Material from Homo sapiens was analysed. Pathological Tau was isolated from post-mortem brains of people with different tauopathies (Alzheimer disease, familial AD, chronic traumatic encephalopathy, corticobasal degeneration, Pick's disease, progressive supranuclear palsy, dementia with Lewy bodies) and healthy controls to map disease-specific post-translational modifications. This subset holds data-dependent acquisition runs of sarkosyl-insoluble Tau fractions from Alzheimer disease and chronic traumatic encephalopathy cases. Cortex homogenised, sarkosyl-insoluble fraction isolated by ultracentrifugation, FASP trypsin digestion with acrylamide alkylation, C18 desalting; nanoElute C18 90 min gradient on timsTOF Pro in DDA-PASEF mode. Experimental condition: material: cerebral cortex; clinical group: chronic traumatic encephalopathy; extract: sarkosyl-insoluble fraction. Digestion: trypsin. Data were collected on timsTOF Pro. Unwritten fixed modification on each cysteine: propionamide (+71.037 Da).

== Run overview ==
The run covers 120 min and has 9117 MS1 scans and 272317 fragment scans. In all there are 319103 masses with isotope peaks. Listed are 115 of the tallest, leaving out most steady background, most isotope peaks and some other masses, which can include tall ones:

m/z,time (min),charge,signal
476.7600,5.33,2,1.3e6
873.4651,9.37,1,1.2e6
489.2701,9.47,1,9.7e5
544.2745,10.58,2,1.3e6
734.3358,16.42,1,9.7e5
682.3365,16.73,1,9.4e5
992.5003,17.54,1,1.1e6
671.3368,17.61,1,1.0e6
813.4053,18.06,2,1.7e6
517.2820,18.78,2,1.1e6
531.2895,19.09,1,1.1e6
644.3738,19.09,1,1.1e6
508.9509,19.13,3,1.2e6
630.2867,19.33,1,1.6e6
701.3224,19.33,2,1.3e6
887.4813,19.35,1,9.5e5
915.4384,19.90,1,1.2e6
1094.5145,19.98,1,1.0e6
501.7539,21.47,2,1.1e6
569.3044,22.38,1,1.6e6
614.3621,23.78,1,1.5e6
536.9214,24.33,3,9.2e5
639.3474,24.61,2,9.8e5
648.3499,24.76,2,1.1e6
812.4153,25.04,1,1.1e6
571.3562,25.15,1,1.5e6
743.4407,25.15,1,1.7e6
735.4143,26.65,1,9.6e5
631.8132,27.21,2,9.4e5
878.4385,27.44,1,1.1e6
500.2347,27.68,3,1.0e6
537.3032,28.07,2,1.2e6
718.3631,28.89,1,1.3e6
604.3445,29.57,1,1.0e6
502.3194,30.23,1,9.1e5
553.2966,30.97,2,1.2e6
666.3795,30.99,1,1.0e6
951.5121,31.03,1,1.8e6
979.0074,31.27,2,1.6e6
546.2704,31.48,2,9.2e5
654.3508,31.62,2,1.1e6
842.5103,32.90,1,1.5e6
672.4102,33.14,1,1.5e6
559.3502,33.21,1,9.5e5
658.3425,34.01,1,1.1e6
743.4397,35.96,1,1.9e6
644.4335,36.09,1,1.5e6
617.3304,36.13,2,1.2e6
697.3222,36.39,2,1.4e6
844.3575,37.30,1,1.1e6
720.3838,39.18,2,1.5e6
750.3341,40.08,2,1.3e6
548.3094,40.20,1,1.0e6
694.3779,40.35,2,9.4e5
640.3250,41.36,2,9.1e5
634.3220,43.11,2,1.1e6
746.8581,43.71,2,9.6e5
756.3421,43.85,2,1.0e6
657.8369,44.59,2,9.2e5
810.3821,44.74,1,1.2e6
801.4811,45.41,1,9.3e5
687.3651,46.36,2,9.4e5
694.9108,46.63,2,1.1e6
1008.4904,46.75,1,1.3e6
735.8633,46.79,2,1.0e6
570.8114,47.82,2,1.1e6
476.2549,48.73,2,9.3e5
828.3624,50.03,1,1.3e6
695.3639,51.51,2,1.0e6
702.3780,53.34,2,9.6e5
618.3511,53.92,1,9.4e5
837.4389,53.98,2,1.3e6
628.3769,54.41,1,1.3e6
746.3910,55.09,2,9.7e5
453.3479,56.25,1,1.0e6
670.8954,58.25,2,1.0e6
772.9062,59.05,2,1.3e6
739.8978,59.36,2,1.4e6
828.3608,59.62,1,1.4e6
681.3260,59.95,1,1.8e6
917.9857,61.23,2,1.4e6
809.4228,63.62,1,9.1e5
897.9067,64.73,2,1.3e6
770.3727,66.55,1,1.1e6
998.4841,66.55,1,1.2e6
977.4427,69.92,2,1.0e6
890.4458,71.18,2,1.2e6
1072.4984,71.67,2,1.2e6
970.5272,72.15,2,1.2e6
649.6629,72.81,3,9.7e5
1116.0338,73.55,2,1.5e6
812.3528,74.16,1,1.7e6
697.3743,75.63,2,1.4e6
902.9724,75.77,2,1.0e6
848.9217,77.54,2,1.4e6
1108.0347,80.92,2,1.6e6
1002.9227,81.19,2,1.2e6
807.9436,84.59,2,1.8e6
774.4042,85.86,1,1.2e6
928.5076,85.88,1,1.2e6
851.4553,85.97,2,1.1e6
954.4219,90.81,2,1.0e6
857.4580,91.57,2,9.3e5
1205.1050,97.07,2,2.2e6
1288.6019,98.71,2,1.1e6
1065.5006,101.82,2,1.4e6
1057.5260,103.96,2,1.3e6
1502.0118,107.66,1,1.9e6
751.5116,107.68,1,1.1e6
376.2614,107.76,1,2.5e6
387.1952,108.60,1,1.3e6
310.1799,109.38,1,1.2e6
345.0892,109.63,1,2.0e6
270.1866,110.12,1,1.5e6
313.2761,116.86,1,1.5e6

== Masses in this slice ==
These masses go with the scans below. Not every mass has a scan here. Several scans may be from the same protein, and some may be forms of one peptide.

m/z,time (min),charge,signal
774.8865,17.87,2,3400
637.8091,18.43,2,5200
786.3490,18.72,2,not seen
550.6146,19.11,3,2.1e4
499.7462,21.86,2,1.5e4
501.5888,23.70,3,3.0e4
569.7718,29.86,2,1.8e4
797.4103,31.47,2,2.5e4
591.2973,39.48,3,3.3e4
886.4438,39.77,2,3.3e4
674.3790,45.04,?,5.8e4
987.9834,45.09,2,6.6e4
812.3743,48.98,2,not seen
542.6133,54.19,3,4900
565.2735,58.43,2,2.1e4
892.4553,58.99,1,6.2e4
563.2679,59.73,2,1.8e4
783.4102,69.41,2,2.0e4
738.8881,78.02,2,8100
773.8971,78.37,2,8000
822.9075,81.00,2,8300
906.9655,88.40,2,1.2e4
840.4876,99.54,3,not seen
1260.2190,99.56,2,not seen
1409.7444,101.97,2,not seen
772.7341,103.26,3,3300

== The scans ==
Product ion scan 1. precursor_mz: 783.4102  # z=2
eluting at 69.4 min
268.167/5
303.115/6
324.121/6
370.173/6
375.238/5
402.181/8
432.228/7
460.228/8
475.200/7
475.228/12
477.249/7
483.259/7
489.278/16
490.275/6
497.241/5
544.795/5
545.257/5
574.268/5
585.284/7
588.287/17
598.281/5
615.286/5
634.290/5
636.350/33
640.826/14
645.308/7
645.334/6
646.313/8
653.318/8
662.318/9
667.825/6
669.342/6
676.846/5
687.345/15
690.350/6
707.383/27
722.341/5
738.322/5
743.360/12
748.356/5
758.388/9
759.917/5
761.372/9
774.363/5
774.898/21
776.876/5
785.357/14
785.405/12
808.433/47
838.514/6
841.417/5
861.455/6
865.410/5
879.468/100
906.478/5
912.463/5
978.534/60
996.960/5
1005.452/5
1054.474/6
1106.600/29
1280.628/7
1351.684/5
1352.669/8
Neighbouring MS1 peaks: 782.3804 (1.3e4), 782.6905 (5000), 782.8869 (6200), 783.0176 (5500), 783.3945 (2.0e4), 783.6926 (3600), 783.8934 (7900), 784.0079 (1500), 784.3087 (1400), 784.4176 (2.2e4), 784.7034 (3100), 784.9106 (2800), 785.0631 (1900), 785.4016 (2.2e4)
Peptide: LTACQVATAFNLSR - 0.99
Source protein: Probable bifunctional dTTP/UTP pyrophosphatase/methyltransferase protein (ASMTL, O95671)
Peaks accounted for: 268.167 -> b3-H2O; 303.115 -> int. CQ; 375.238 -> y3; 402.181 -> int. CQV; 432.228 -> a4; 460.228 -> b4; 475.200 -> int. TACQ; 489.278 -> y4; 544.795 -> y10-H2O 2+; 588.287 -> b5; 636.350 -> y5; 640.826 -> y11 2+; 667.825 -> y12-NH3 2+; 669.342 -> b6-H2O; 687.345 -> b6; 690.350 -> y6-NH3; 707.383 -> y6; 758.388 -> b7; 774.898 -> prec-NH3 2+; 808.433 -> y7; 841.417 -> b8-H2O; 861.455 -> y8-H2O; 879.468 -> y8; 912.463 -> b9-H2O; 978.534 -> y9; 1106.600 -> y10; 1280.628 -> y11; 1351.684 -> y12

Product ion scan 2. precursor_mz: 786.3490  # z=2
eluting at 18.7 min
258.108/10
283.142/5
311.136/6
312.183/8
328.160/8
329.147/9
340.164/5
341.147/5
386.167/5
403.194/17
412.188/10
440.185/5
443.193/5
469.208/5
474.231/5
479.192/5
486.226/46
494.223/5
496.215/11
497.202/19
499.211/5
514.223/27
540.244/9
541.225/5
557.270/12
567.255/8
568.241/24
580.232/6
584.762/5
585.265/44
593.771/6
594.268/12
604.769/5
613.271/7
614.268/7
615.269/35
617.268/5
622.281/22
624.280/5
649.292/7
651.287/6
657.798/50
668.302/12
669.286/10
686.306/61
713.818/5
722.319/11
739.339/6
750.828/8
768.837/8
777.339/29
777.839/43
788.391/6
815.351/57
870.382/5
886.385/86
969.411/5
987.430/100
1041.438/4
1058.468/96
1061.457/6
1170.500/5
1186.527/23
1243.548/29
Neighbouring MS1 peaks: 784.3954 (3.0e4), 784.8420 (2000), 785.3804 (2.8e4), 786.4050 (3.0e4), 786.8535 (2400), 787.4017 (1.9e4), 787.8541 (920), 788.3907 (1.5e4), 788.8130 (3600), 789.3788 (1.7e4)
Peptide: AGEAGQATAEAECHR - 0.99
Source protein: Probable bifunctional dTTP/UTP pyrophosphatase/methyltransferase protein (ASMTL, O95671)
Peaks accounted for: 258.108 -> b3; 311.136 -> b4-H2O; 312.183 -> y2; 328.160 -> int. AGQA; 329.147 -> b4; 386.167 -> b5; 486.226 -> y3; 494.223 -> y8 2+; 496.215 -> b6-H2O; 497.202 -> b6-NH3; 514.223 -> b6; 557.270 -> a7; 567.255 -> b7-H2O; 568.241 -> b7-NH3; 584.762 -> y10-H2O 2+; 585.265 -> b7; 593.771 -> y10 2+; 613.271 -> y11-H2O 2+; 615.269 -> y4; 622.281 -> y11 2+; 649.292 -> y12-NH3 2+; 657.798 -> y12 2+; 668.302 -> b8-H2O; 669.286 -> b8-NH3; 686.306 -> b8; 713.818 -> y13-NH3 2+; 722.319 -> y13 2+; 739.339 -> b9-H2O; 750.828 -> y14 2+; 777.339 -> prec-H2O 2+; 777.839 -> prec-NH3 2+; 815.351 -> y6; 886.385 -> b10; 969.411 -> y8-H2O; 987.430 -> y8; 1041.438 -> y9-NH3; 1058.468 -> y9; 1186.527 -> y10; 1243.548 -> y11

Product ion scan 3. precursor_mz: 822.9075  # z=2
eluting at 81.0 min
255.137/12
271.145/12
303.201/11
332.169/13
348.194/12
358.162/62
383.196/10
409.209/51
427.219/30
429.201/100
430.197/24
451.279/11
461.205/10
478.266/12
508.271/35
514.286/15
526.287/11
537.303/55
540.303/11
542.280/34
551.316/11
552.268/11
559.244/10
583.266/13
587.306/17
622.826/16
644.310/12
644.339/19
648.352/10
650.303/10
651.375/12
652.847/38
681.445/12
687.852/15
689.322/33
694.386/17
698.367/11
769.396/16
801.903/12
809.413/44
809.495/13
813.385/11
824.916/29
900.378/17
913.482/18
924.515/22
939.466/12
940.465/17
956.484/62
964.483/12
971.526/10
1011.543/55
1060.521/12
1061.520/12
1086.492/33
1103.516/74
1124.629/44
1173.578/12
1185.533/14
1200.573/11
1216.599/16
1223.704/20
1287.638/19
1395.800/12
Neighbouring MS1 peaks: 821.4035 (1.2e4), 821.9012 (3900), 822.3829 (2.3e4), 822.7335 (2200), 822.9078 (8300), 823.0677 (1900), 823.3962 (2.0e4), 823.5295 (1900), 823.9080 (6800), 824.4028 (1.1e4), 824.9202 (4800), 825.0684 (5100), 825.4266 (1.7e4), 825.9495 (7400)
Peptide: DLEALM[+15.9949]FDR[+0.9840]SFVGK - 0.90
Source protein: Phosphoglucomutase-1 (PGM1, P36871)
Peaks accounted for: 303.201 -> y3; 358.162 -> b3; 429.201 -> b4; 461.205 -> int. EALM[+15.9949]; 514.286 -> a5; 537.303 -> y5; 542.280 -> b5; 552.268 -> y9 2+; 689.322 -> b6; 694.386 -> y6; 809.413 -> y7; 956.484 -> y8; 1086.492 -> y9-NH3; 1103.516 -> y9; 1216.599 -> y10; 1287.638 -> y11

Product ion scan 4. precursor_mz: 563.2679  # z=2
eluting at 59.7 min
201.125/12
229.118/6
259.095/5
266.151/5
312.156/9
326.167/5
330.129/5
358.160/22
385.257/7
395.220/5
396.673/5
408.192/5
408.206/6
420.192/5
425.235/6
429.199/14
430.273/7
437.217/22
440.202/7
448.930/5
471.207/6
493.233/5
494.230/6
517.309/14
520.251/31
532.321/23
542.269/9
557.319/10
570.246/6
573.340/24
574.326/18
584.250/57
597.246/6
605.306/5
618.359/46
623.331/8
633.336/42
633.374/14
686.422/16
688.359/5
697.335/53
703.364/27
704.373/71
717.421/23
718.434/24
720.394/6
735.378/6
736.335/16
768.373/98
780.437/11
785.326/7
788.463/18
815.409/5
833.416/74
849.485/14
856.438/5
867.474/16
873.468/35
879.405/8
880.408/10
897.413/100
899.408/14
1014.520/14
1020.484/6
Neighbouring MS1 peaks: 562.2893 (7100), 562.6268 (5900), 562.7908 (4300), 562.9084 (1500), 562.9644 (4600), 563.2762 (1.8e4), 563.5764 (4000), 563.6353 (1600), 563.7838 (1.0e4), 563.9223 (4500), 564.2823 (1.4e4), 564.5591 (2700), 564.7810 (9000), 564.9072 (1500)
Compared with scan 3, this peptide measures about 519.28 Da lighter. Recurring here: scan 3's b3 and b4. Moved by the same mass: that scan's y9 to 584.250 (y4 here), y10 to 697.335 (y5 here), y11 to 768.373 (y6 here).
Peptide: DLEALM[+15.9949]FDR - 0.99
Source protein: Phosphoglucomutase-1 (PGM1, P36871)
Peaks accounted for: 201.125 -> a2; 229.118 -> b2; 358.160 -> b3; 420.192 -> y3-NH3; 429.199 -> b4; 437.217 -> y3; 440.202 -> y7-H2O 2+; 520.251 -> y4-CH4SO; 584.250 -> y4; 633.336 -> y5-CH4SO; 697.335 -> y5; 704.373 -> y6-CH4SO; 768.373 -> y6; 833.416 -> y7-CH4SO; 879.405 -> y7-H2O; 897.413 -> y7

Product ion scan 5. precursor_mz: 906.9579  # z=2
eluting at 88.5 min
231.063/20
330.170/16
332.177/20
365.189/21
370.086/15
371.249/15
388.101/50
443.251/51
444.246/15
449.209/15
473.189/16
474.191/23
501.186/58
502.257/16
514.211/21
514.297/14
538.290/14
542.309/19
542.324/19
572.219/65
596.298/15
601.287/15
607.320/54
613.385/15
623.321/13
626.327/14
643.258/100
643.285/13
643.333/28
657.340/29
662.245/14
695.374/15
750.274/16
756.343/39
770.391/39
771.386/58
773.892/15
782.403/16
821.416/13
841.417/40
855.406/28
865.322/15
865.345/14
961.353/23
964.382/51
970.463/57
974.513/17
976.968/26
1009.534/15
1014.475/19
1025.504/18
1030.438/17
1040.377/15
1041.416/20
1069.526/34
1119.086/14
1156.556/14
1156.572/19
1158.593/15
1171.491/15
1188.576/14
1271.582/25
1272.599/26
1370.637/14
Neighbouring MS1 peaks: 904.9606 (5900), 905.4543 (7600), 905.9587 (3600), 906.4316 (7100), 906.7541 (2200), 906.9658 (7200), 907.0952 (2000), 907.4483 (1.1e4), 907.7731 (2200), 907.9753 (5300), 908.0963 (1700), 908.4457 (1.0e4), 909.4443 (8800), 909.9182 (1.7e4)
Peptide: TVEIVDSVEAYATM[+15.9949]LR - 0.99
Source protein: Phosphoglucomutase-1 (PGM1, P36871)
Peaks accounted for: 330.170 -> b3; 443.251 -> b4; 542.324 -> b5; 607.320 -> y5; 657.340 -> b6; 770.391 -> y6; 841.417 -> y7; 970.463 -> y8; 1025.504 -> b10-H2O; 1069.526 -> y9; 1156.572 -> y10; 1188.576 -> b11-H2O; 1271.582 -> y11; 1370.637 -> y12

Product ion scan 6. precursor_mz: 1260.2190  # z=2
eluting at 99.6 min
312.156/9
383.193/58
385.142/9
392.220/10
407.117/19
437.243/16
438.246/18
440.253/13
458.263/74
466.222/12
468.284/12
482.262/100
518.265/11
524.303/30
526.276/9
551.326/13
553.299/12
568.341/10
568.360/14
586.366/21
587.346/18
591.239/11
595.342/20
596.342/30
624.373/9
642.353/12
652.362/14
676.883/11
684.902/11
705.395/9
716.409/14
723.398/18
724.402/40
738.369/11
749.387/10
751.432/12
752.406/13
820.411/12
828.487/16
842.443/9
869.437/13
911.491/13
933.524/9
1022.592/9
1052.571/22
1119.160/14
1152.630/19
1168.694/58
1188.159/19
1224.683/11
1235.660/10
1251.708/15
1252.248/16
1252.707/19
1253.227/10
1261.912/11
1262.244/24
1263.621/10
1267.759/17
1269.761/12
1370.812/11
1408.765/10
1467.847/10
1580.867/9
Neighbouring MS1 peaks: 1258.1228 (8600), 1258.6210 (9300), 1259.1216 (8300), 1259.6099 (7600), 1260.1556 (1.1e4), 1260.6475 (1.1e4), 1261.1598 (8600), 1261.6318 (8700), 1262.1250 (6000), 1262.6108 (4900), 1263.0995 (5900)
Peptide: APDVVIGADTIVTVGGLILEKPVDK - 0.99
Source protein: Probable bifunctional dTTP/UTP pyrophosphatase/methyltransferase protein (ASMTL, O95671)
Peaks accounted for: 312.156 -> int. PDV; 383.193 -> b4; 440.253 -> y4-H2O; 458.263 -> y4; 468.284 -> int. LEKP; 482.262 -> b5; 568.341 -> y5-H2O; 586.366 -> y5; 595.342 -> b6; 624.373 -> a7; 652.362 -> b7; 684.902 -> y13 2+; 705.395 -> b8-H2O; 723.398 -> b8; 820.411 -> b9-H2O; 828.487 -> y7; 1022.592 -> b21-H2O 2+; 1052.571 -> b11; 1168.694 -> y11; 1224.683 -> y24 2+; 1251.708 -> prec-NH3 2+; 1267.759 -> y12; 1408.765 -> b15

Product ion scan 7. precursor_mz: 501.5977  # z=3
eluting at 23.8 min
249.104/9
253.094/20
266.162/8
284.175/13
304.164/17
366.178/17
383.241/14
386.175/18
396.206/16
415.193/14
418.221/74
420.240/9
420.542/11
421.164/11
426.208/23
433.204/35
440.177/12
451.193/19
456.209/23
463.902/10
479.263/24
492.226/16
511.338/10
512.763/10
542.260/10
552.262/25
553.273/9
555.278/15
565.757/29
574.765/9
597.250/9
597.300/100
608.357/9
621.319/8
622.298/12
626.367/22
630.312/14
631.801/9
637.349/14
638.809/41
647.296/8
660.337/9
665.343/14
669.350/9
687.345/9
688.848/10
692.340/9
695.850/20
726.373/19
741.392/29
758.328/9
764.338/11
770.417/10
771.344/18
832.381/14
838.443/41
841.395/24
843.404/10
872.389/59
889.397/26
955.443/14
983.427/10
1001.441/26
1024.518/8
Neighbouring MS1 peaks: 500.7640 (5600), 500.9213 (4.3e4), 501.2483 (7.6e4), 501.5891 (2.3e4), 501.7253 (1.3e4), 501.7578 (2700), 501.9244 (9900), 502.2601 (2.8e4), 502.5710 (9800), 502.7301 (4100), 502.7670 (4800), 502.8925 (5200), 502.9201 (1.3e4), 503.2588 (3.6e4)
Peptide: ILHDWPDDKVHK - 0.99
Source protein: Probable bifunctional dTTP/UTP pyrophosphatase/methyltransferase protein (ASMTL, O95671)
Peaks accounted for: 266.162 -> y2-H2O; 284.175 -> y2; 366.178 -> int. LHD; 383.241 -> y3; 426.208 -> y10 3+; 456.209 -> int. PDDK; 463.902 -> y11 3+; 479.263 -> b4; 511.338 -> y4; 512.763 -> y8 2+; 552.262 -> b9-NH3 2+; 555.278 -> int. PDDKV; 608.357 -> y5-H2O; 626.367 -> y5; 637.349 -> a5; 638.809 -> y10 2+; 665.343 -> b5; 692.340 -> int. PDDKVH; 741.392 -> y6; 838.443 -> y7; 1024.518 -> y8
Probably co-isolated: FRNPPGGDNLEER (3+), giving 304.164 -> y2; 418.221 -> b3; 433.204 -> y3; 660.337 -> y5; 669.350 -> b6; 726.373 -> b7; 832.381 -> y7; 841.395 -> b8; 955.443 -> b9

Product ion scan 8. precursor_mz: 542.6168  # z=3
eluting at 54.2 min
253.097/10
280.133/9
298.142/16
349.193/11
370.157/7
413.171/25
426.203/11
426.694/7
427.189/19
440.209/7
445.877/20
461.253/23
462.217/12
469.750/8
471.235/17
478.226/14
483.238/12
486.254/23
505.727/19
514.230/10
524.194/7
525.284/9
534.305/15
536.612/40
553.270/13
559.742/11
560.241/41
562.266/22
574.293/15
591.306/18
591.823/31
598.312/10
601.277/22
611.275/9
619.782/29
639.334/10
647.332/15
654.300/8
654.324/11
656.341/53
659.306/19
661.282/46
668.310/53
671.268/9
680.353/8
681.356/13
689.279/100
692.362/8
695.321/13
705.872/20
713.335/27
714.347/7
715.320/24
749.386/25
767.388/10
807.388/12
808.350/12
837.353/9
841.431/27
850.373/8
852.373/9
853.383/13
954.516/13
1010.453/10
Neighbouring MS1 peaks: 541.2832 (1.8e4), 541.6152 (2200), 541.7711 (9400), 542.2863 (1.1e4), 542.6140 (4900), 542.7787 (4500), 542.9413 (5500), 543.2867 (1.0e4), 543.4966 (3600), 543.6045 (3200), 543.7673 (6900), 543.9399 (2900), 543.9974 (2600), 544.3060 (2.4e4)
Peptide: QSVEDILKDHWQK - 0.99
Source protein: Phosphoglucomutase-1 (PGM1, P36871)
Peaks accounted for: 298.142 -> b3-NH3; 426.203 -> b4-H2O; 427.189 -> b4-NH3; 461.253 -> y3; 534.305 -> y8 2+; 536.612 -> prec-H2O 3+; 574.293 -> b10-H2O 2+; 591.823 -> y9 2+; 598.312 -> y4; 647.332 -> y10-H2O 2+; 654.300 -> b6-H2O; 656.341 -> y10 2+; 695.321 -> y5-H2O; 705.872 -> y11 2+; 713.335 -> y5; 749.386 -> y12 2+; 767.388 -> b7-H2O; 841.431 -> y6; 954.516 -> y7

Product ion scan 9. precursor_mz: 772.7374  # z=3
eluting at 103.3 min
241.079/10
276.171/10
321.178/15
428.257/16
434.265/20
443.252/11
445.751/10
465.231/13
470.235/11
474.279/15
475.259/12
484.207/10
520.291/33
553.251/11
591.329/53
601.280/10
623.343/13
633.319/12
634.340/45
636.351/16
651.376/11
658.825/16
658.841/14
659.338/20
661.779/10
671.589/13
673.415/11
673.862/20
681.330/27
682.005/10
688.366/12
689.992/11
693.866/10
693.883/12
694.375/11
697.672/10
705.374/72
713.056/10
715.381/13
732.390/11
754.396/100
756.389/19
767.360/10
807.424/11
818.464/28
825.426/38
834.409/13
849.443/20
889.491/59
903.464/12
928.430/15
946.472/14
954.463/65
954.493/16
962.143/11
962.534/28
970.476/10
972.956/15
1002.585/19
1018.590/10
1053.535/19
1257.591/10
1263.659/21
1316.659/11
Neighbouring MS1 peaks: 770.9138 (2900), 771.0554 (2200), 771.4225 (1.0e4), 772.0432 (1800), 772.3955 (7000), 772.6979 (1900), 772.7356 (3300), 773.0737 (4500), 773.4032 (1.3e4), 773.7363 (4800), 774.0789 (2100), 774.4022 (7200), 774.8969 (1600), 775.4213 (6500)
Peptide: FKPFTVEIVDSVEAYATMLR - 0.90
Source protein: Phosphoglucomutase-1 (PGM1, P36871)
Peaks accounted for: 276.171 -> b2; 443.252 -> int. TVEI; 520.291 -> b4; 591.329 -> y5; 754.396 -> y6; 807.424 -> y7-H2O; 825.426 -> y7; 849.443 -> b7; 954.463 -> y8; 962.534 -> b8; 1053.535 -> y9; 1263.659 -> b11
Probably co-isolated: VFPDKEVMLDAALALAAEISSK (3+), giving 321.178 -> y3; 634.340 -> y6; 705.374 -> y7; 818.464 -> y8; 946.472 -> b8; 1002.585 -> y10; 1316.659 -> b12

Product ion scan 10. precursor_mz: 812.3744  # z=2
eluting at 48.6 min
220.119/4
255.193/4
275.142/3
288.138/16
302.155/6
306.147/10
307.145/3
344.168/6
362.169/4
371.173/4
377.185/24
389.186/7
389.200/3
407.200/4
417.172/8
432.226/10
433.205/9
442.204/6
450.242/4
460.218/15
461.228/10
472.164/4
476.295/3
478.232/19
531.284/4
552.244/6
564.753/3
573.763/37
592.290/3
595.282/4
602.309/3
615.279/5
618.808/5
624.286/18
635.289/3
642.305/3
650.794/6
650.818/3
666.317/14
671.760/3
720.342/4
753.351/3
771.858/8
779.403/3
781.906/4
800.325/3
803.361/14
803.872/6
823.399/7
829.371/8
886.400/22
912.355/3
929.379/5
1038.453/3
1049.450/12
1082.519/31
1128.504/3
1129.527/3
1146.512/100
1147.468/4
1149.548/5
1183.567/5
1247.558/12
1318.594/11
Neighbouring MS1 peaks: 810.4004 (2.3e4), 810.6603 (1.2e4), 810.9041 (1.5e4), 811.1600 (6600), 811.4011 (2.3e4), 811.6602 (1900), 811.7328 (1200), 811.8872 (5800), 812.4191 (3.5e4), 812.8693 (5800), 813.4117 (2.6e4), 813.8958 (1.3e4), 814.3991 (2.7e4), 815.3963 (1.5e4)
Peptide: ASFATPYGYAM[+15.9949]ETAK - 0.99
Source protein: Probable bifunctional dTTP/UTP pyrophosphatase/methyltransferase protein (ASMTL, O95671)
Peaks accounted for: 288.138 -> b3-H2O; 306.147 -> b3; 362.169 -> int. TPY; 377.185 -> b4; 460.218 -> b5-H2O; 478.232 -> b5; 552.244 -> int. PYGYA; 564.753 -> y10-H2O 2+; 573.763 -> y10 2+; 592.290 -> y11-CH4SO 2+; 595.282 -> y5; 615.279 -> y11-H2O 2+; 624.286 -> y11 2+; 650.794 -> y12-H2O 2+; 666.317 -> y6; 720.342 -> b7-H2O; 803.361 -> prec-H2O 2+; 803.872 -> prec-NH3 2+; 829.371 -> y7; 886.400 -> y8; 1049.450 -> y9; 1082.519 -> y10-CH4SO; 1128.504 -> y10-H2O; 1146.512 -> y10; 1183.567 -> y11-CH4SO; 1247.558 -> y11; 1318.594 -> y12

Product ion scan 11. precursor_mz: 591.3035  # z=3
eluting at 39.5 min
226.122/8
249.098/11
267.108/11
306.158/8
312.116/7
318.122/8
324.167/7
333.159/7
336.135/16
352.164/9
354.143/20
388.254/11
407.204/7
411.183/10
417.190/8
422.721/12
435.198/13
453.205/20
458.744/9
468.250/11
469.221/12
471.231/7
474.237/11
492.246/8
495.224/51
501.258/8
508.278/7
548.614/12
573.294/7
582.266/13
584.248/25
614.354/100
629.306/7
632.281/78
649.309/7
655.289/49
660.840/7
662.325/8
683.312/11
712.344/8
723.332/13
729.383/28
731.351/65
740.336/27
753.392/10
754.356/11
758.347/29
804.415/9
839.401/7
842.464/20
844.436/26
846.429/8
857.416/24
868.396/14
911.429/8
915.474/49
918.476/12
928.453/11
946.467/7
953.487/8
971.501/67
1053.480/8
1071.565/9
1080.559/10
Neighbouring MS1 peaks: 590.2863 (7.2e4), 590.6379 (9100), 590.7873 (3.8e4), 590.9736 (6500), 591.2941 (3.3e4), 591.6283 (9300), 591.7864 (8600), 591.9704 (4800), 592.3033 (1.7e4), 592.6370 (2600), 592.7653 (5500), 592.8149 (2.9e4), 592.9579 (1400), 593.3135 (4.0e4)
Peptide: EHSVFTGVAIVHCSSK - 0.99
Source protein: Probable bifunctional dTTP/UTP pyrophosphatase/methyltransferase protein (ASMTL, O95671)
Peaks accounted for: 249.098 -> b2-H2O; 267.108 -> b2; 306.158 -> int. HSV-H2O; 324.167 -> int. HSV; 336.135 -> b3-H2O; 354.143 -> b3; 411.183 -> int. VHC; 422.721 -> y7 2+; 435.198 -> b4-H2O; 453.205 -> b4; 495.224 -> y4; 582.266 -> b5-H2O; 632.281 -> y5; 683.312 -> b6-H2O; 731.351 -> y6; 740.336 -> b7-H2O; 753.392 -> y14 2+; 758.347 -> b7; 839.401 -> b8-H2O; 844.436 -> y7; 857.416 -> b8; 915.474 -> y8; 928.453 -> b9; 1071.565 -> y10

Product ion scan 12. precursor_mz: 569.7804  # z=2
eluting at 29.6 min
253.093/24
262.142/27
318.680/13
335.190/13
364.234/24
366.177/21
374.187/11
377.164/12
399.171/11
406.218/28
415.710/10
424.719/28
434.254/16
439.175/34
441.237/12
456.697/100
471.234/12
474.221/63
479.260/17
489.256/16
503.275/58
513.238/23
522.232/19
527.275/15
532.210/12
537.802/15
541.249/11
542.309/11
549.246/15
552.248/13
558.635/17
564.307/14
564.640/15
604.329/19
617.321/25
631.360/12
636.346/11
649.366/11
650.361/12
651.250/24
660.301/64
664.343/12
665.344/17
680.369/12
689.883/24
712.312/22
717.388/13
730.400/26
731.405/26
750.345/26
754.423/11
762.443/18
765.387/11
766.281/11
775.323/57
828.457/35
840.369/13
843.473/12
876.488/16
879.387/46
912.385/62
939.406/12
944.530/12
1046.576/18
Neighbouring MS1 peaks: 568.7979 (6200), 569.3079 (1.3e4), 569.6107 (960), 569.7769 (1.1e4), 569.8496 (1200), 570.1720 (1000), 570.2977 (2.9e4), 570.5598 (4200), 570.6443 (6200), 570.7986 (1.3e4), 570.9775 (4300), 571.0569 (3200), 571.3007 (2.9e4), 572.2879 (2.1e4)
Relative to scan 7, the neutral mass is about 364.23 Da lighter. Recurring here: that scan's b4 and b5. Moved by the same mass, divided by the ion's charge: scan 7's y5 to 262.142 (y2 here), y6 to 377.164 (y3 here), y7 to 474.221 (y4 here), y8 to 660.301 (y5 here), y10 2+ to 456.697 (y7 2+ here).
Peptide: ILHDWPDDK - 0.99
Source protein: Probable bifunctional dTTP/UTP pyrophosphatase/methyltransferase protein (ASMTL, O95671)
Peaks accounted for: 262.142 -> y2; 364.234 -> b3; 366.177 -> int. LHD; 377.164 -> y3; 439.175 -> int. HDW; 456.697 -> y7 2+; 474.221 -> y4; 479.260 -> b4; 513.238 -> y8 2+; 660.301 -> y5; 665.344 -> b5; 775.323 -> y6; 912.385 -> y7

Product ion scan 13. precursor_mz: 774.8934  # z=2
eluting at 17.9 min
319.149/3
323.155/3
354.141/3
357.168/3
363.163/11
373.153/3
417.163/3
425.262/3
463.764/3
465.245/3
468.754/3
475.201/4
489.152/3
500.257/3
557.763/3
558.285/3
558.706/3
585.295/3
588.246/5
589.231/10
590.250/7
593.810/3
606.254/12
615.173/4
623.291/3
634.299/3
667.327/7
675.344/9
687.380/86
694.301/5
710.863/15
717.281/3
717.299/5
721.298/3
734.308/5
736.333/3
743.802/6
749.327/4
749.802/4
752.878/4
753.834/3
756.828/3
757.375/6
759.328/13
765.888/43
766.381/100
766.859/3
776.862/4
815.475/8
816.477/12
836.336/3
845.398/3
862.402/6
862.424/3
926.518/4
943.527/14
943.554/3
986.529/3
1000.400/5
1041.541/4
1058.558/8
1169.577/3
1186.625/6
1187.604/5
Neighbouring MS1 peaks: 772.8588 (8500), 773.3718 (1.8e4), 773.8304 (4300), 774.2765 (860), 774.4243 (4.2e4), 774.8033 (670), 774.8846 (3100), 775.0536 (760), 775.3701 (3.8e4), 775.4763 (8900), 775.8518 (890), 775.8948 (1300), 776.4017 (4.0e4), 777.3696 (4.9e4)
Peptide: QAYQDQKPGTSGLR - 0.99
Source protein: Phosphoglucomutase-1 (PGM1, P36871)
Peaks accounted for: 363.163 -> b3; 463.764 -> y9-NH3 2+; 585.295 -> y11-NH3 2+; 588.246 -> b5-H2O; 589.231 -> b5-NH3; 593.810 -> y11 2+; 606.254 -> b5; 675.344 -> y12 2+; 687.380 -> y7; 710.863 -> y13 2+; 717.281 -> b6-NH3; 734.308 -> b6; 765.888 -> prec-H2O 2+; 766.381 -> prec-NH3 2+; 815.475 -> y8; 862.402 -> b7; 926.518 -> y9-NH3; 943.527 -> y9; 1041.541 -> y10-NH3; 1058.558 -> y10; 1169.577 -> y11-NH3; 1186.625 -> y11

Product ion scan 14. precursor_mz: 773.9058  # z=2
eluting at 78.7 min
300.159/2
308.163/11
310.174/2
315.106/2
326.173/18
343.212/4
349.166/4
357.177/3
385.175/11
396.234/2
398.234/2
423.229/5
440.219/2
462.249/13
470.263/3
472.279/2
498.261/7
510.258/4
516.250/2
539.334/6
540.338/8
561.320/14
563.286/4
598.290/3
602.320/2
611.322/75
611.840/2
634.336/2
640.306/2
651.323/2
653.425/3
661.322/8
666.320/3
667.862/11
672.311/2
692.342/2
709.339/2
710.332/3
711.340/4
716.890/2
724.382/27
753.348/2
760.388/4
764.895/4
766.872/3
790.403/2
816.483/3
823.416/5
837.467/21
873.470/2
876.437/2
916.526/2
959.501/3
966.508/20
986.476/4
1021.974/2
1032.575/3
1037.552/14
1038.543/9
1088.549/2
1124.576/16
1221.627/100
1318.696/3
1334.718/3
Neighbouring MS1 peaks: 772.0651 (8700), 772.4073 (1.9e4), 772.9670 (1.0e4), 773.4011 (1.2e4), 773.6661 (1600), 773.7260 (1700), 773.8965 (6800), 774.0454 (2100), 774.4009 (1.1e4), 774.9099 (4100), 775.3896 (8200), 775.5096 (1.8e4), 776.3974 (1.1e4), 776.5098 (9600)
Peptide: DPLPSAELYVLCR - 0.99
Source protein: Probable bifunctional dTTP/UTP pyrophosphatase/methyltransferase protein (ASMTL, O95671)
Peaks accounted for: 308.163 -> b3-H2O; 326.173 -> b3; 349.166 -> y2; 385.175 -> int. PSAE; 423.229 -> b4; 462.249 -> y3; 510.258 -> b5; 561.320 -> y4; 563.286 -> b6-H2O; 602.320 -> y10-H2O 2+; 611.322 -> y10 2+; 661.322 -> int. PSAELY; 667.862 -> y11 2+; 710.332 -> b7; 724.382 -> y5; 764.895 -> prec-H2O 2+; 823.416 -> b8; 837.467 -> y6; 966.508 -> y7; 986.476 -> b9; 1037.552 -> y8; 1124.576 -> y9; 1221.627 -> y10; 1334.718 -> y11

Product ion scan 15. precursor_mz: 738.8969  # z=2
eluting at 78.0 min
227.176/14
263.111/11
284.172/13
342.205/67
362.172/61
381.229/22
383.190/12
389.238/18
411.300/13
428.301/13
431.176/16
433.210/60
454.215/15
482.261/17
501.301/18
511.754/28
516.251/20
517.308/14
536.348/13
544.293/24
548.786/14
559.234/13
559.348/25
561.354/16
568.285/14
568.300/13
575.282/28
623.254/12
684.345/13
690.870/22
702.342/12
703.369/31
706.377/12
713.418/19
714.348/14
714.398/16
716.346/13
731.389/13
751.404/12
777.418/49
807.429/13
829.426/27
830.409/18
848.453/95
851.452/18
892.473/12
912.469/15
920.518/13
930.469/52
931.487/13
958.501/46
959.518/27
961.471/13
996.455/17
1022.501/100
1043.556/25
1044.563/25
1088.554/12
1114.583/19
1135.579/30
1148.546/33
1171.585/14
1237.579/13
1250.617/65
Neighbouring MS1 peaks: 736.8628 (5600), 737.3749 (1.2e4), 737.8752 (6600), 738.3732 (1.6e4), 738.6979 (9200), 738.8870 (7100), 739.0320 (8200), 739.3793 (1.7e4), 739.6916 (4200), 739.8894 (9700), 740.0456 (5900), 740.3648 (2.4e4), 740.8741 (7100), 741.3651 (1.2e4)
Peptide: LLDICAAM[+15.9949]GLLEK - 0.99
Source protein: Probable bifunctional dTTP/UTP pyrophosphatase/methyltransferase protein (ASMTL, O95671)
Peaks accounted for: 227.176 -> b2; 342.205 -> b3; 389.238 -> y3; 511.754 -> y9 2+; 516.251 -> int. LDIC; 559.348 -> y5; 568.300 -> y10 2+; 706.377 -> y6; 713.418 -> y7-CH4SO; 777.418 -> y7; 848.453 -> y8; 958.501 -> y9-CH4SO; 1022.501 -> y9; 1088.554 -> b10; 1135.579 -> y10; 1250.617 -> y11

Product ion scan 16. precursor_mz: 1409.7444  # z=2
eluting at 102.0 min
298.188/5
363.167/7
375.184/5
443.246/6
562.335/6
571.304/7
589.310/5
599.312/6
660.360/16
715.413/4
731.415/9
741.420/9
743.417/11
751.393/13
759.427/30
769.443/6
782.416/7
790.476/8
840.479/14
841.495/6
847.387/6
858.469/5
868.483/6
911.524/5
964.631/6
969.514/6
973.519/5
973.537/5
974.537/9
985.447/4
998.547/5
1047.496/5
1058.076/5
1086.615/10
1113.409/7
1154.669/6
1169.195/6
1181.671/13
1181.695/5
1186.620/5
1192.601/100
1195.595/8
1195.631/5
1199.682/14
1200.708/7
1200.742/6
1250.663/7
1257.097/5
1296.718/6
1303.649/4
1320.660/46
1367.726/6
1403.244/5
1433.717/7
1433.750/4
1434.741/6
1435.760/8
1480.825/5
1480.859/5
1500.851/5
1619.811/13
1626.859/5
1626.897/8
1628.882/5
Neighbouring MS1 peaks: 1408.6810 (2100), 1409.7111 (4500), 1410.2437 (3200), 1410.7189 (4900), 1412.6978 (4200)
Peptide: TISSSLAVVDLIDAIQPGCINYDLVK - 0.90
Source protein: Plastin-3 (PLS3, P13797)
Peaks accounted for: 571.304 -> b6-H2O; 589.310 -> b6; 660.360 -> b7; 741.420 -> b8-H2O; 751.393 -> y6; 759.427 -> b8; 840.479 -> b9-H2O; 973.519 -> b10; 1086.615 -> b11; 1181.671 -> b12-H2O; 1192.601 -> y10; 1199.682 -> b12; 1250.663 -> y23-NH3 2+; 1296.718 -> b13-H2O; 1303.649 -> y11-NH3; 1320.660 -> y11; 1367.726 -> b14-H2O; 1433.750 -> y12; 1480.825 -> b15-H2O; 1619.811 -> y14; 1626.897 -> b16

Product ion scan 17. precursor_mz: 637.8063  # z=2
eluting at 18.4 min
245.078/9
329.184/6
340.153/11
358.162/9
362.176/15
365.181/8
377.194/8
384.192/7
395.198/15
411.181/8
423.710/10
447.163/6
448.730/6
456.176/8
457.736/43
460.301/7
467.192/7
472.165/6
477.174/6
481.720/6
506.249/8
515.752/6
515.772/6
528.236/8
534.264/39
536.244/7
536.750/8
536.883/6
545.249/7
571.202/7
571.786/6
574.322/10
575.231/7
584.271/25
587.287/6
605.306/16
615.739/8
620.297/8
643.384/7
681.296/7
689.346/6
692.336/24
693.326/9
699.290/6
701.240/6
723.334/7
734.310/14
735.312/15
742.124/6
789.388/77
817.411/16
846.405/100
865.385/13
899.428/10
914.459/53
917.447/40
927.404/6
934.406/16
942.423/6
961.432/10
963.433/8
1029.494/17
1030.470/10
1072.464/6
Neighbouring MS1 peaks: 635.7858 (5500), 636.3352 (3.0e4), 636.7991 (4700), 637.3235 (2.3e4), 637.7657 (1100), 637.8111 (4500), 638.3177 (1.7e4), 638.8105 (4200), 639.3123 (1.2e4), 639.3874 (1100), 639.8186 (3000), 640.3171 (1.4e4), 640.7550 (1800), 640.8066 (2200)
Peptide: EDLAGPSAGSGSAR - 0.99
Source protein: Ras-specific guanine nucleotide-releasing factor RalGPS1 (RALGPS1, Q5JS13)
Peaks accounted for: 245.078 -> b2; 340.153 -> b3-H2O; 358.162 -> b3; 395.198 -> y9 2+; 423.710 -> y10 2+; 515.772 -> y12 2+; 534.264 -> y6; 587.287 -> y7-H2O; 605.306 -> y7; 692.336 -> y8; 723.334 -> b8-H2O; 789.388 -> y9; 846.405 -> y10; 899.428 -> y11-H2O; 917.447 -> y11; 942.423 -> b11

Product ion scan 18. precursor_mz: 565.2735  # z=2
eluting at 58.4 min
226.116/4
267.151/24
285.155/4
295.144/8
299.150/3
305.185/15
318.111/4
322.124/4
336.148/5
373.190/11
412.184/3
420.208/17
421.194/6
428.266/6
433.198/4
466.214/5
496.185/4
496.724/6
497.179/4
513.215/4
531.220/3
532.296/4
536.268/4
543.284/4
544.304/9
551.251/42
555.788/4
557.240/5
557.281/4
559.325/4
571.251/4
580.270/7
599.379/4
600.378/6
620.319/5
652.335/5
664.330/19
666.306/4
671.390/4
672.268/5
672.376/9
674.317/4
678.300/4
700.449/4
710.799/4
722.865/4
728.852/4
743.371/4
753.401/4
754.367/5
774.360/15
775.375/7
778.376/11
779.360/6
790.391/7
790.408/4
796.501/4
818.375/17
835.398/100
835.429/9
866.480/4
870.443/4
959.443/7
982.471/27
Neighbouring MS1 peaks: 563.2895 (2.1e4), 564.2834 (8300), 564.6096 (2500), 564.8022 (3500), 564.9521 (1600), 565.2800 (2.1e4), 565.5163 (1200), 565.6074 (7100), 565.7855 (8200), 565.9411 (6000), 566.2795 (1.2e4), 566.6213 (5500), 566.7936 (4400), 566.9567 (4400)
Peptide: FFGNLMDASK - 0.99
Source protein: Phosphoglucomutase-1 (PGM1, P36871)
Peaks accounted for: 267.151 -> a2; 285.155 -> int. GNL; 295.144 -> b2; 305.185 -> y3; 318.111 -> int. MDA; 420.208 -> y4; 466.214 -> b4; 551.251 -> y5; 664.330 -> y6; 778.376 -> y7; 818.375 -> y8-NH3; 835.398 -> y8; 982.471 -> y9

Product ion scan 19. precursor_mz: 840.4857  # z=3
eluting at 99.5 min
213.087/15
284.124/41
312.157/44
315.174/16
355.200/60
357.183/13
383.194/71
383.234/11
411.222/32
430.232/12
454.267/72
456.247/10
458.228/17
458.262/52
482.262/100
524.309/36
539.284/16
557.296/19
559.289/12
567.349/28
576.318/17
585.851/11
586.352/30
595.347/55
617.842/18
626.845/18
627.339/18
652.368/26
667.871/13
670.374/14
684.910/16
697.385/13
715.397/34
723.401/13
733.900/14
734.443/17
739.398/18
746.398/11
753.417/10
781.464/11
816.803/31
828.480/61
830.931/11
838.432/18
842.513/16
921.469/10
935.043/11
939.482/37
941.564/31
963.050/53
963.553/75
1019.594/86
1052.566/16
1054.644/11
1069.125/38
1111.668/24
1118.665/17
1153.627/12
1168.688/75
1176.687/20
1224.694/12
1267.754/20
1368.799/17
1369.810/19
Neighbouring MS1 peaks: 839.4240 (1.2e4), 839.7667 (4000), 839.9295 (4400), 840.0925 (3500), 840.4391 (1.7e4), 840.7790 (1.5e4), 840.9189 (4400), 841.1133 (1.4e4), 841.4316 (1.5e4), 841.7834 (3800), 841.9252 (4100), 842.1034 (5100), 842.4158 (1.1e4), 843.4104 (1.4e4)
The same neutral mass as scan 6, in a different charge state and at about the same time. The peaks in common include that scan's b11, y4, y5, y7, y11, y12, y13 2+ and y24 2+.
Peptide: APDVVIGADTIVTVGGLILEKPVDK - 0.99
Source protein: Probable bifunctional dTTP/UTP pyrophosphatase/methyltransferase protein (ASMTL, O95671)
Peaks accounted for: 213.087 -> int. PD; 284.124 -> b3; 312.157 -> int. PDV; 355.200 -> a4; 383.194 -> b4; 411.222 -> int. PDVV; 454.267 -> a5; 458.262 -> y4; 482.262 -> b5; 524.309 -> int. PDVVI; 567.349 -> a6; 586.352 -> y5; 595.347 -> b6; 652.368 -> b7; 684.910 -> y13 2+; 697.385 -> y6-H2O; 715.397 -> y6; 723.401 -> b8; 734.443 -> y14 2+; 816.803 -> y24 3+; 828.480 -> y7; 838.432 -> b9; 921.469 -> b10-H2O; 939.482 -> b10; 941.564 -> y8; 963.050 -> y19 2+; 963.553 -> y19 2+ isotope; 1019.594 -> y20 2+; 1052.566 -> b11; 1054.644 -> y9; 1069.125 -> y21 2+; 1111.668 -> y10; 1118.665 -> y22 2+; 1168.688 -> y11; 1224.694 -> y24 2+; 1267.754 -> y12; 1368.799 -> y13; 1369.810 -> y13 isotope

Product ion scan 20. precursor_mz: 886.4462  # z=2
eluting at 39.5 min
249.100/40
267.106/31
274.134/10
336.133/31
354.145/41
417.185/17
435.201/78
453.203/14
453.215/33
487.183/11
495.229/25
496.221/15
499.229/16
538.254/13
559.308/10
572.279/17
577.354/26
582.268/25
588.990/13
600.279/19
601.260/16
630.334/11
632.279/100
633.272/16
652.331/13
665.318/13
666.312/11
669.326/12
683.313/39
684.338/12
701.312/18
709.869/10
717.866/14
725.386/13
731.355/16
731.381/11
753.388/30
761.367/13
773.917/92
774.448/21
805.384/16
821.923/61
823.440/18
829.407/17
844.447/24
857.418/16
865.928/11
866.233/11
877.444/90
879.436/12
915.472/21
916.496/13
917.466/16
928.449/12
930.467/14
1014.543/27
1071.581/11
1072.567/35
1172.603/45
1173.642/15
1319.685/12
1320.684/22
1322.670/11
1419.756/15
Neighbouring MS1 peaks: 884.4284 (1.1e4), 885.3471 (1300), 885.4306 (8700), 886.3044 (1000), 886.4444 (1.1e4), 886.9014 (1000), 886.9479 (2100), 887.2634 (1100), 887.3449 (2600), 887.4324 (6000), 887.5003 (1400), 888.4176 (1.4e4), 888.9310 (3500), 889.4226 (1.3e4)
Same neutral mass as scan 11, at another charge and at about the same time. Shared peaks include scan 11's b9, y4, y5, y6, y7, y8, y10 and y14 2+.
Peptide: EHSVFTGVAIVHCSSK - 0.99
Source protein: Probable bifunctional dTTP/UTP pyrophosphatase/methyltransferase protein (ASMTL, O95671)
Peaks accounted for: 249.100 -> b2-H2O; 267.106 -> b2; 336.133 -> b3-H2O; 354.145 -> b3; 435.201 -> b4-H2O; 453.215 -> b4; 495.229 -> y4; 572.279 -> a5; 582.268 -> b5-H2O; 600.279 -> b5; 630.334 -> b12-H2O 2+; 632.279 -> y5; 683.313 -> b6-H2O; 701.312 -> b6; 709.869 -> y13 2+; 731.355 -> y6; 753.388 -> y14 2+; 821.923 -> y15 2+; 844.447 -> y7; 857.418 -> b8; 877.444 -> prec-H2O 2+; 915.472 -> y8; 928.449 -> b9; 1014.543 -> y9; 1071.581 -> y10; 1172.603 -> y11; 1319.685 -> y12

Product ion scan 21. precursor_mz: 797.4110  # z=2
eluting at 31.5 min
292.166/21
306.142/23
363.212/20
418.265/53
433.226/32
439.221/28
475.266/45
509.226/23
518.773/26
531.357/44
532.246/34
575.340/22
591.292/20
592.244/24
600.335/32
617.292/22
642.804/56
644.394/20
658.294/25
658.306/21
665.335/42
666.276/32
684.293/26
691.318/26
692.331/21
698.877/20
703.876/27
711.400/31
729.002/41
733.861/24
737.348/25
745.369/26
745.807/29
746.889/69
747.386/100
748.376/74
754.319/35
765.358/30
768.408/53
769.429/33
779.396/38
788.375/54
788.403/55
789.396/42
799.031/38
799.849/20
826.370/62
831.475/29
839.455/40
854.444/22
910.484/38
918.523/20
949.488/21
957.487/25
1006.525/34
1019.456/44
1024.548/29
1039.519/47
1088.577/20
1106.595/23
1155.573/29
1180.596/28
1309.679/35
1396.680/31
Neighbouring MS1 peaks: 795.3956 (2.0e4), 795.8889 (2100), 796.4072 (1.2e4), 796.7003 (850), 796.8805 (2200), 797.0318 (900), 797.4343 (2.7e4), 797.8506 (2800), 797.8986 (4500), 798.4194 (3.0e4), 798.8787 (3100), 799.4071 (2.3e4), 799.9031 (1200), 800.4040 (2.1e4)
Peptide: TPSTTTSSHYLGTLK - 0.90
Source protein: Microtubule-associated protein 9 (MAP9, Q49MG5)
Peaks accounted for: 418.265 -> y4; 531.357 -> y5; 532.246 -> b10 2+; 617.292 -> b12 2+; 658.306 -> b7-H2O; 746.889 -> y14 2+; 747.386 -> y14 2+ isotope; 788.403 -> prec-H2O 2+; 831.475 -> y7; 1088.577 -> y10-H2O; 1106.595 -> y10

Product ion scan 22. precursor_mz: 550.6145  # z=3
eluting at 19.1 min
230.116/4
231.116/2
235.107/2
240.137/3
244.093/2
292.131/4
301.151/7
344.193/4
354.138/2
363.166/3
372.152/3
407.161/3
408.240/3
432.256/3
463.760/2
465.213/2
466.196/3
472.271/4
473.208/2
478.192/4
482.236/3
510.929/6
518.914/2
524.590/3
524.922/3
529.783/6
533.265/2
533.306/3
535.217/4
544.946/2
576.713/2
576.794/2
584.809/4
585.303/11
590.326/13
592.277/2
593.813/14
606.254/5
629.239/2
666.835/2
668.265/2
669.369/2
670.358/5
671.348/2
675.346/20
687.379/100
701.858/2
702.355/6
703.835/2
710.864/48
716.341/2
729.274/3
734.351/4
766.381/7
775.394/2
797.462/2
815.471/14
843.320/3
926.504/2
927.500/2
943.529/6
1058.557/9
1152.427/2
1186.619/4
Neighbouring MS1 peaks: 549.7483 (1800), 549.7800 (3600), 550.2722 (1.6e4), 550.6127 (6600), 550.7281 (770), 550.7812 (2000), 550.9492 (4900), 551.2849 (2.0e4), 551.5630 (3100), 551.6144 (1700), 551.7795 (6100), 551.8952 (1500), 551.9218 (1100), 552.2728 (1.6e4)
Relative to scan 13, the neutral mass is about 101.05 Da heavier. Shared peaks include scan 13's y7, y8, y9, y10, y11, y11 2+, y12 2+ and y13 2+.
Peptide: TQAYQDQKPGTSGLR - 0.99
Source protein: Phosphoglucomutase-1 (PGM1, P36871)
Peaks accounted for: 230.116 -> b2; 235.107 -> int. AY; 244.093 -> int. QD; 292.131 -> int. YQ; 301.151 -> b3; 344.193 -> y7 2+; 363.166 -> int. QAY; 372.152 -> int. QDQ; 408.240 -> y8 2+; 432.256 -> y4; 463.760 -> y9-NH3 2+; 472.271 -> y9 2+; 478.192 -> int. AYQD; 482.236 -> b8 2+; 529.783 -> y10 2+; 533.306 -> y5; 535.217 -> int. YQDQ; 584.809 -> y11-H2O 2+; 585.303 -> y11-NH3 2+; 590.326 -> y6; 592.277 -> b5; 593.813 -> y11 2+; 666.835 -> y12-NH3 2+; 669.369 -> y7-H2O; 670.358 -> y7-NH3; 675.346 -> y12 2+; 687.379 -> y7; 701.858 -> y13-H2O 2+; 702.355 -> y13-NH3 2+; 710.864 -> y13 2+; 766.381 -> y14-NH3 2+; 797.462 -> y8-H2O; 815.471 -> y8; 926.504 -> y9-NH3; 927.500 -> y9-NH3 isotope; 943.529 -> y9; 1058.557 -> y10; 1186.619 -> y11

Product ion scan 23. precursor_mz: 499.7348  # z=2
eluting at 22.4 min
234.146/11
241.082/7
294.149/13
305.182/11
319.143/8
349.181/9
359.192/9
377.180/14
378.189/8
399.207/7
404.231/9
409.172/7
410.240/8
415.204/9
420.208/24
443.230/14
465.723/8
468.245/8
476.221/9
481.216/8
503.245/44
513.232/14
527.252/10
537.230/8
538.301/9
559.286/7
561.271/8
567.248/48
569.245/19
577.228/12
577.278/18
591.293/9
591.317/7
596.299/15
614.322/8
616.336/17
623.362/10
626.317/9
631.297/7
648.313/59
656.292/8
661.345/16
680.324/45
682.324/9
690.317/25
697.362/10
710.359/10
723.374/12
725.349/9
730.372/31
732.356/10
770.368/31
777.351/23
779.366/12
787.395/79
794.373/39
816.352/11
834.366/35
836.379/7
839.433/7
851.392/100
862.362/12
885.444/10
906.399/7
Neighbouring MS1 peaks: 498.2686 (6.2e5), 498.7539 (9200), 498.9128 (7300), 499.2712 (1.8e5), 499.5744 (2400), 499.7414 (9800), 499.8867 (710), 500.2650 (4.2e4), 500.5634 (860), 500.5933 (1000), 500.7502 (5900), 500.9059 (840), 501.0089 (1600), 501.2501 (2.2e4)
Compared with scan 18, this peptide measures about 131.08 Da lighter. Recurring here: that scan's y3 and y4. Shifted by that mass: scan 18's y9 to 851.392 (y8 here).
Peptide: FGNLM[+15.9949]DASK - 0.99
Source protein: Phosphoglucomutase-1 (PGM1, P36871)
Peaks accounted for: 234.146 -> y2; 305.182 -> y3; 319.143 -> b3; 415.204 -> b4-NH3; 420.208 -> y4; 503.245 -> y5-CH4SO; 567.248 -> y5; 616.336 -> y6-CH4SO; 680.324 -> y6; 730.372 -> y7-CH4SO; 777.351 -> y7-NH3; 787.395 -> y8-CH4SO; 794.373 -> y7; 834.366 -> y8-NH3; 851.392 -> y8

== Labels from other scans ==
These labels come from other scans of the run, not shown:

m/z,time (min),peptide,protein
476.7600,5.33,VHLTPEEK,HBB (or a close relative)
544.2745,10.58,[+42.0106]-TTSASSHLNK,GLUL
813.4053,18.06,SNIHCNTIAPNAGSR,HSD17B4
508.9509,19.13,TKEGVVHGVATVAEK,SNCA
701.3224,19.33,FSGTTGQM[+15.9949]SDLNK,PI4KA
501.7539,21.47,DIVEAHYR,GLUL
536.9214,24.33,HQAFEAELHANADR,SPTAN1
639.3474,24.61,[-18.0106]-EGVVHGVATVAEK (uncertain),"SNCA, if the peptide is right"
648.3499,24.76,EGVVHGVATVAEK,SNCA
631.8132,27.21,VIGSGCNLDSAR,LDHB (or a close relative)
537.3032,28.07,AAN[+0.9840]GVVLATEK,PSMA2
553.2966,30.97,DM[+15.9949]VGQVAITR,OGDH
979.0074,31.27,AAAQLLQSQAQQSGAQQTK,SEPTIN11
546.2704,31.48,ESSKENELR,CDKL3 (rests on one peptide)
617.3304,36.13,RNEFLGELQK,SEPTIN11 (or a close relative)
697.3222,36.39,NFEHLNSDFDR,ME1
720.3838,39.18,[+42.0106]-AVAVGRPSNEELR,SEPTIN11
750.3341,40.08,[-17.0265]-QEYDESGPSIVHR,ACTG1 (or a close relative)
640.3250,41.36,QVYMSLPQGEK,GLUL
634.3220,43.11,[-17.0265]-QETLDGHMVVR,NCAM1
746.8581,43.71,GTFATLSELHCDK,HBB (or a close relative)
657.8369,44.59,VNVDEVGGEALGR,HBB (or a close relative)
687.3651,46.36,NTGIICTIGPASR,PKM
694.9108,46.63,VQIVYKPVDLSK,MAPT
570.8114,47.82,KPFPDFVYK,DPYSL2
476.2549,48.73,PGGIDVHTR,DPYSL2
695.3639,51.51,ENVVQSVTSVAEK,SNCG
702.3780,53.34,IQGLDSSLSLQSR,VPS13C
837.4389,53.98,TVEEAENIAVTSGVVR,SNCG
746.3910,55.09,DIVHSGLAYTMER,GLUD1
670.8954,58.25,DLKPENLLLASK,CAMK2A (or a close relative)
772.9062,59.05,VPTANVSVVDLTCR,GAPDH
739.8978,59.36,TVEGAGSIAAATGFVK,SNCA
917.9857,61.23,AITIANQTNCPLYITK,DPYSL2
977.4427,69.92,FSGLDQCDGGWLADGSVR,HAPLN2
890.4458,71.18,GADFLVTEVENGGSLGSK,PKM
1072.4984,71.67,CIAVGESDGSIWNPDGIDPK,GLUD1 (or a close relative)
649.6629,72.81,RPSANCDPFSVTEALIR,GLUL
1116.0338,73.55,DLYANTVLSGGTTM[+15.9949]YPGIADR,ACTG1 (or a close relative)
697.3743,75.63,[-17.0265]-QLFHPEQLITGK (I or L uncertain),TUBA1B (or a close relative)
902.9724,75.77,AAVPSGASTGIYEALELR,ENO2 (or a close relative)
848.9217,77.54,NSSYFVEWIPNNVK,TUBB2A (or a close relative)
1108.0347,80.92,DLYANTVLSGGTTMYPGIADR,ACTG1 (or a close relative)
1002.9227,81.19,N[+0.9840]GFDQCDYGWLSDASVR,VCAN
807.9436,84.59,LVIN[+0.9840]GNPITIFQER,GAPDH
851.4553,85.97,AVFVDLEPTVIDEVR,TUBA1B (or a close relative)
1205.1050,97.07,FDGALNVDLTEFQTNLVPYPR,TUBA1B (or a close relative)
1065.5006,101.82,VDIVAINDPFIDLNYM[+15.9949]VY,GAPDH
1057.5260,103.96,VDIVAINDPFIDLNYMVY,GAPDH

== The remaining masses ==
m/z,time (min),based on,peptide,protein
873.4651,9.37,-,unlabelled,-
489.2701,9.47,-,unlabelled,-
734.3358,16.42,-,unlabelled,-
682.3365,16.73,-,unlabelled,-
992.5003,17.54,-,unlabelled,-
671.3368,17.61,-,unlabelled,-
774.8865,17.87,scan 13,QAYQDQKPGTSGLR,PGM1
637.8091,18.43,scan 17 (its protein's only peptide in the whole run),EDLAGPSAGSGSAR,RALGPS1 (rests on one peptide)
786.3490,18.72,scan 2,AGEAGQATAEAECHR,ASMTL
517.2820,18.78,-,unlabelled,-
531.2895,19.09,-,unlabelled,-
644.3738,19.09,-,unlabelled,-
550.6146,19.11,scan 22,TQAYQDQKPGTSGLR,PGM1
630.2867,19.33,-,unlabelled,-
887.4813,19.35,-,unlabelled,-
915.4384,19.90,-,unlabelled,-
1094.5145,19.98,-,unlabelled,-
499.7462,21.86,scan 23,FGNLM[+15.9949]DASK,PGM1
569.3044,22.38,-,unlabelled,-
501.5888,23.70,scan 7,ILHDWPDDKVHK,ASMTL
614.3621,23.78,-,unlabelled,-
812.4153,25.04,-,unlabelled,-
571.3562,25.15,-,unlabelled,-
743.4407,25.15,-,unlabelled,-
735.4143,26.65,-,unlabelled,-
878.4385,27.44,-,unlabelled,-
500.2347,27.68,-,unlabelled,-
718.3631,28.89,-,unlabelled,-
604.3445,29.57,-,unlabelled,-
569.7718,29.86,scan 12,ILHDWPDDK,ASMTL
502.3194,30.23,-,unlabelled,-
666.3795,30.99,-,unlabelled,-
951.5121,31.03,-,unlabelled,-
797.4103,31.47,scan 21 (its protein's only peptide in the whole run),TPSTTTSSHYLGTLK,MAP9 (rests on one peptide)
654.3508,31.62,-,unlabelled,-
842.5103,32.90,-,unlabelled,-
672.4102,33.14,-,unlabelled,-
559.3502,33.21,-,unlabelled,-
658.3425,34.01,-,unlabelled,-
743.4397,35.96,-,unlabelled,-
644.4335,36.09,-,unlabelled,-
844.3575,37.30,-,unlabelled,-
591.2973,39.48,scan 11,EHSVFTGVAIVHCSSK,ASMTL
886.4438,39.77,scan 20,EHSVFTGVAIVHCSSK,ASMTL
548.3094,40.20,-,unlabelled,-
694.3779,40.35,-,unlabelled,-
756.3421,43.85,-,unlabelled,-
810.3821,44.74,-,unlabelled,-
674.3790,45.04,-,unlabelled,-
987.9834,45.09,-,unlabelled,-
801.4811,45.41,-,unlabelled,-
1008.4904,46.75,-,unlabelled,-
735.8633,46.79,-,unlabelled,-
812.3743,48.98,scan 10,ASFATPYGYAM[+15.9949]ETAK,ASMTL
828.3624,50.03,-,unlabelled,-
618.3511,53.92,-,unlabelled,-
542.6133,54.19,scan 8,QSVEDILKDHWQK,PGM1
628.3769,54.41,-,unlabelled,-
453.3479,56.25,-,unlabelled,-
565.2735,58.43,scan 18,FFGNLMDASK,PGM1
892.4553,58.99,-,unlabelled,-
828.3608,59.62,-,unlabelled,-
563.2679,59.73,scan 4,DLEALM[+15.9949]FDR,PGM1
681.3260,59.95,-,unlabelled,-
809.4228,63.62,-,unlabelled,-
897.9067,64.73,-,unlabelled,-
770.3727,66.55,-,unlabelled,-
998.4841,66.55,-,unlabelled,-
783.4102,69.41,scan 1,LTACQVATAFNLSR,ASMTL
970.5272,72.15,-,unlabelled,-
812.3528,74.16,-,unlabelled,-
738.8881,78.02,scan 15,LLDICAAM[+15.9949]GLLEK,ASMTL
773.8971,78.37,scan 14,DPLPSAELYVLCR,ASMTL
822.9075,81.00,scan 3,DLEALM[+15.9949]FDR[+0.9840]SFVGK,PGM1
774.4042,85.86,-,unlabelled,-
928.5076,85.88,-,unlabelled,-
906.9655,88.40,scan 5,TVEIVDSVEAYATM[+15.9949]LR,PGM1
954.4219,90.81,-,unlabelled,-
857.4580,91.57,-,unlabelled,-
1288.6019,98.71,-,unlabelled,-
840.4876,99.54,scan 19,APDVVIGADTIVTVGGLILEKPVDK,ASMTL
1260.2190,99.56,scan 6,APDVVIGADTIVTVGGLILEKPVDK,ASMTL
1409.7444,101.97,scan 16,TISSSLAVVDLIDAIQPGCINYDLVK,PLS3
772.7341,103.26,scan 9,FKPFTVEIVDSVEAYATMLR,PGM1
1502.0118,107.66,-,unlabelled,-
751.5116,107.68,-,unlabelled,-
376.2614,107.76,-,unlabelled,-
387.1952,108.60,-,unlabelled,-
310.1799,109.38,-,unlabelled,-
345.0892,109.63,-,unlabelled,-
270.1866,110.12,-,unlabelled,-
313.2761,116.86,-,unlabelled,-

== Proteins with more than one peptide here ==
- Scans 1, 2, 6, 7, 10, 11, 12, 14, 15, 19 and 20: 9 peptides of Probable bifunctional dTTP/UTP pyrophosphatase/methyltransferase protein (ASMTL, O95671). These scans cover residues 49-63, 80-104, 118-133, 262-276, 338-350, 438-451 and 513-537 of its 621 residues.
- Scans 3, 4, 5, 8, 9, 13, 18, 22 and 23: 9 peptides of Phosphoglucomutase-1 (PGM1, P36871). These scans cover residues 9-23, 181-200, 361-370, 407-419 and 444-457 of its 562 residues.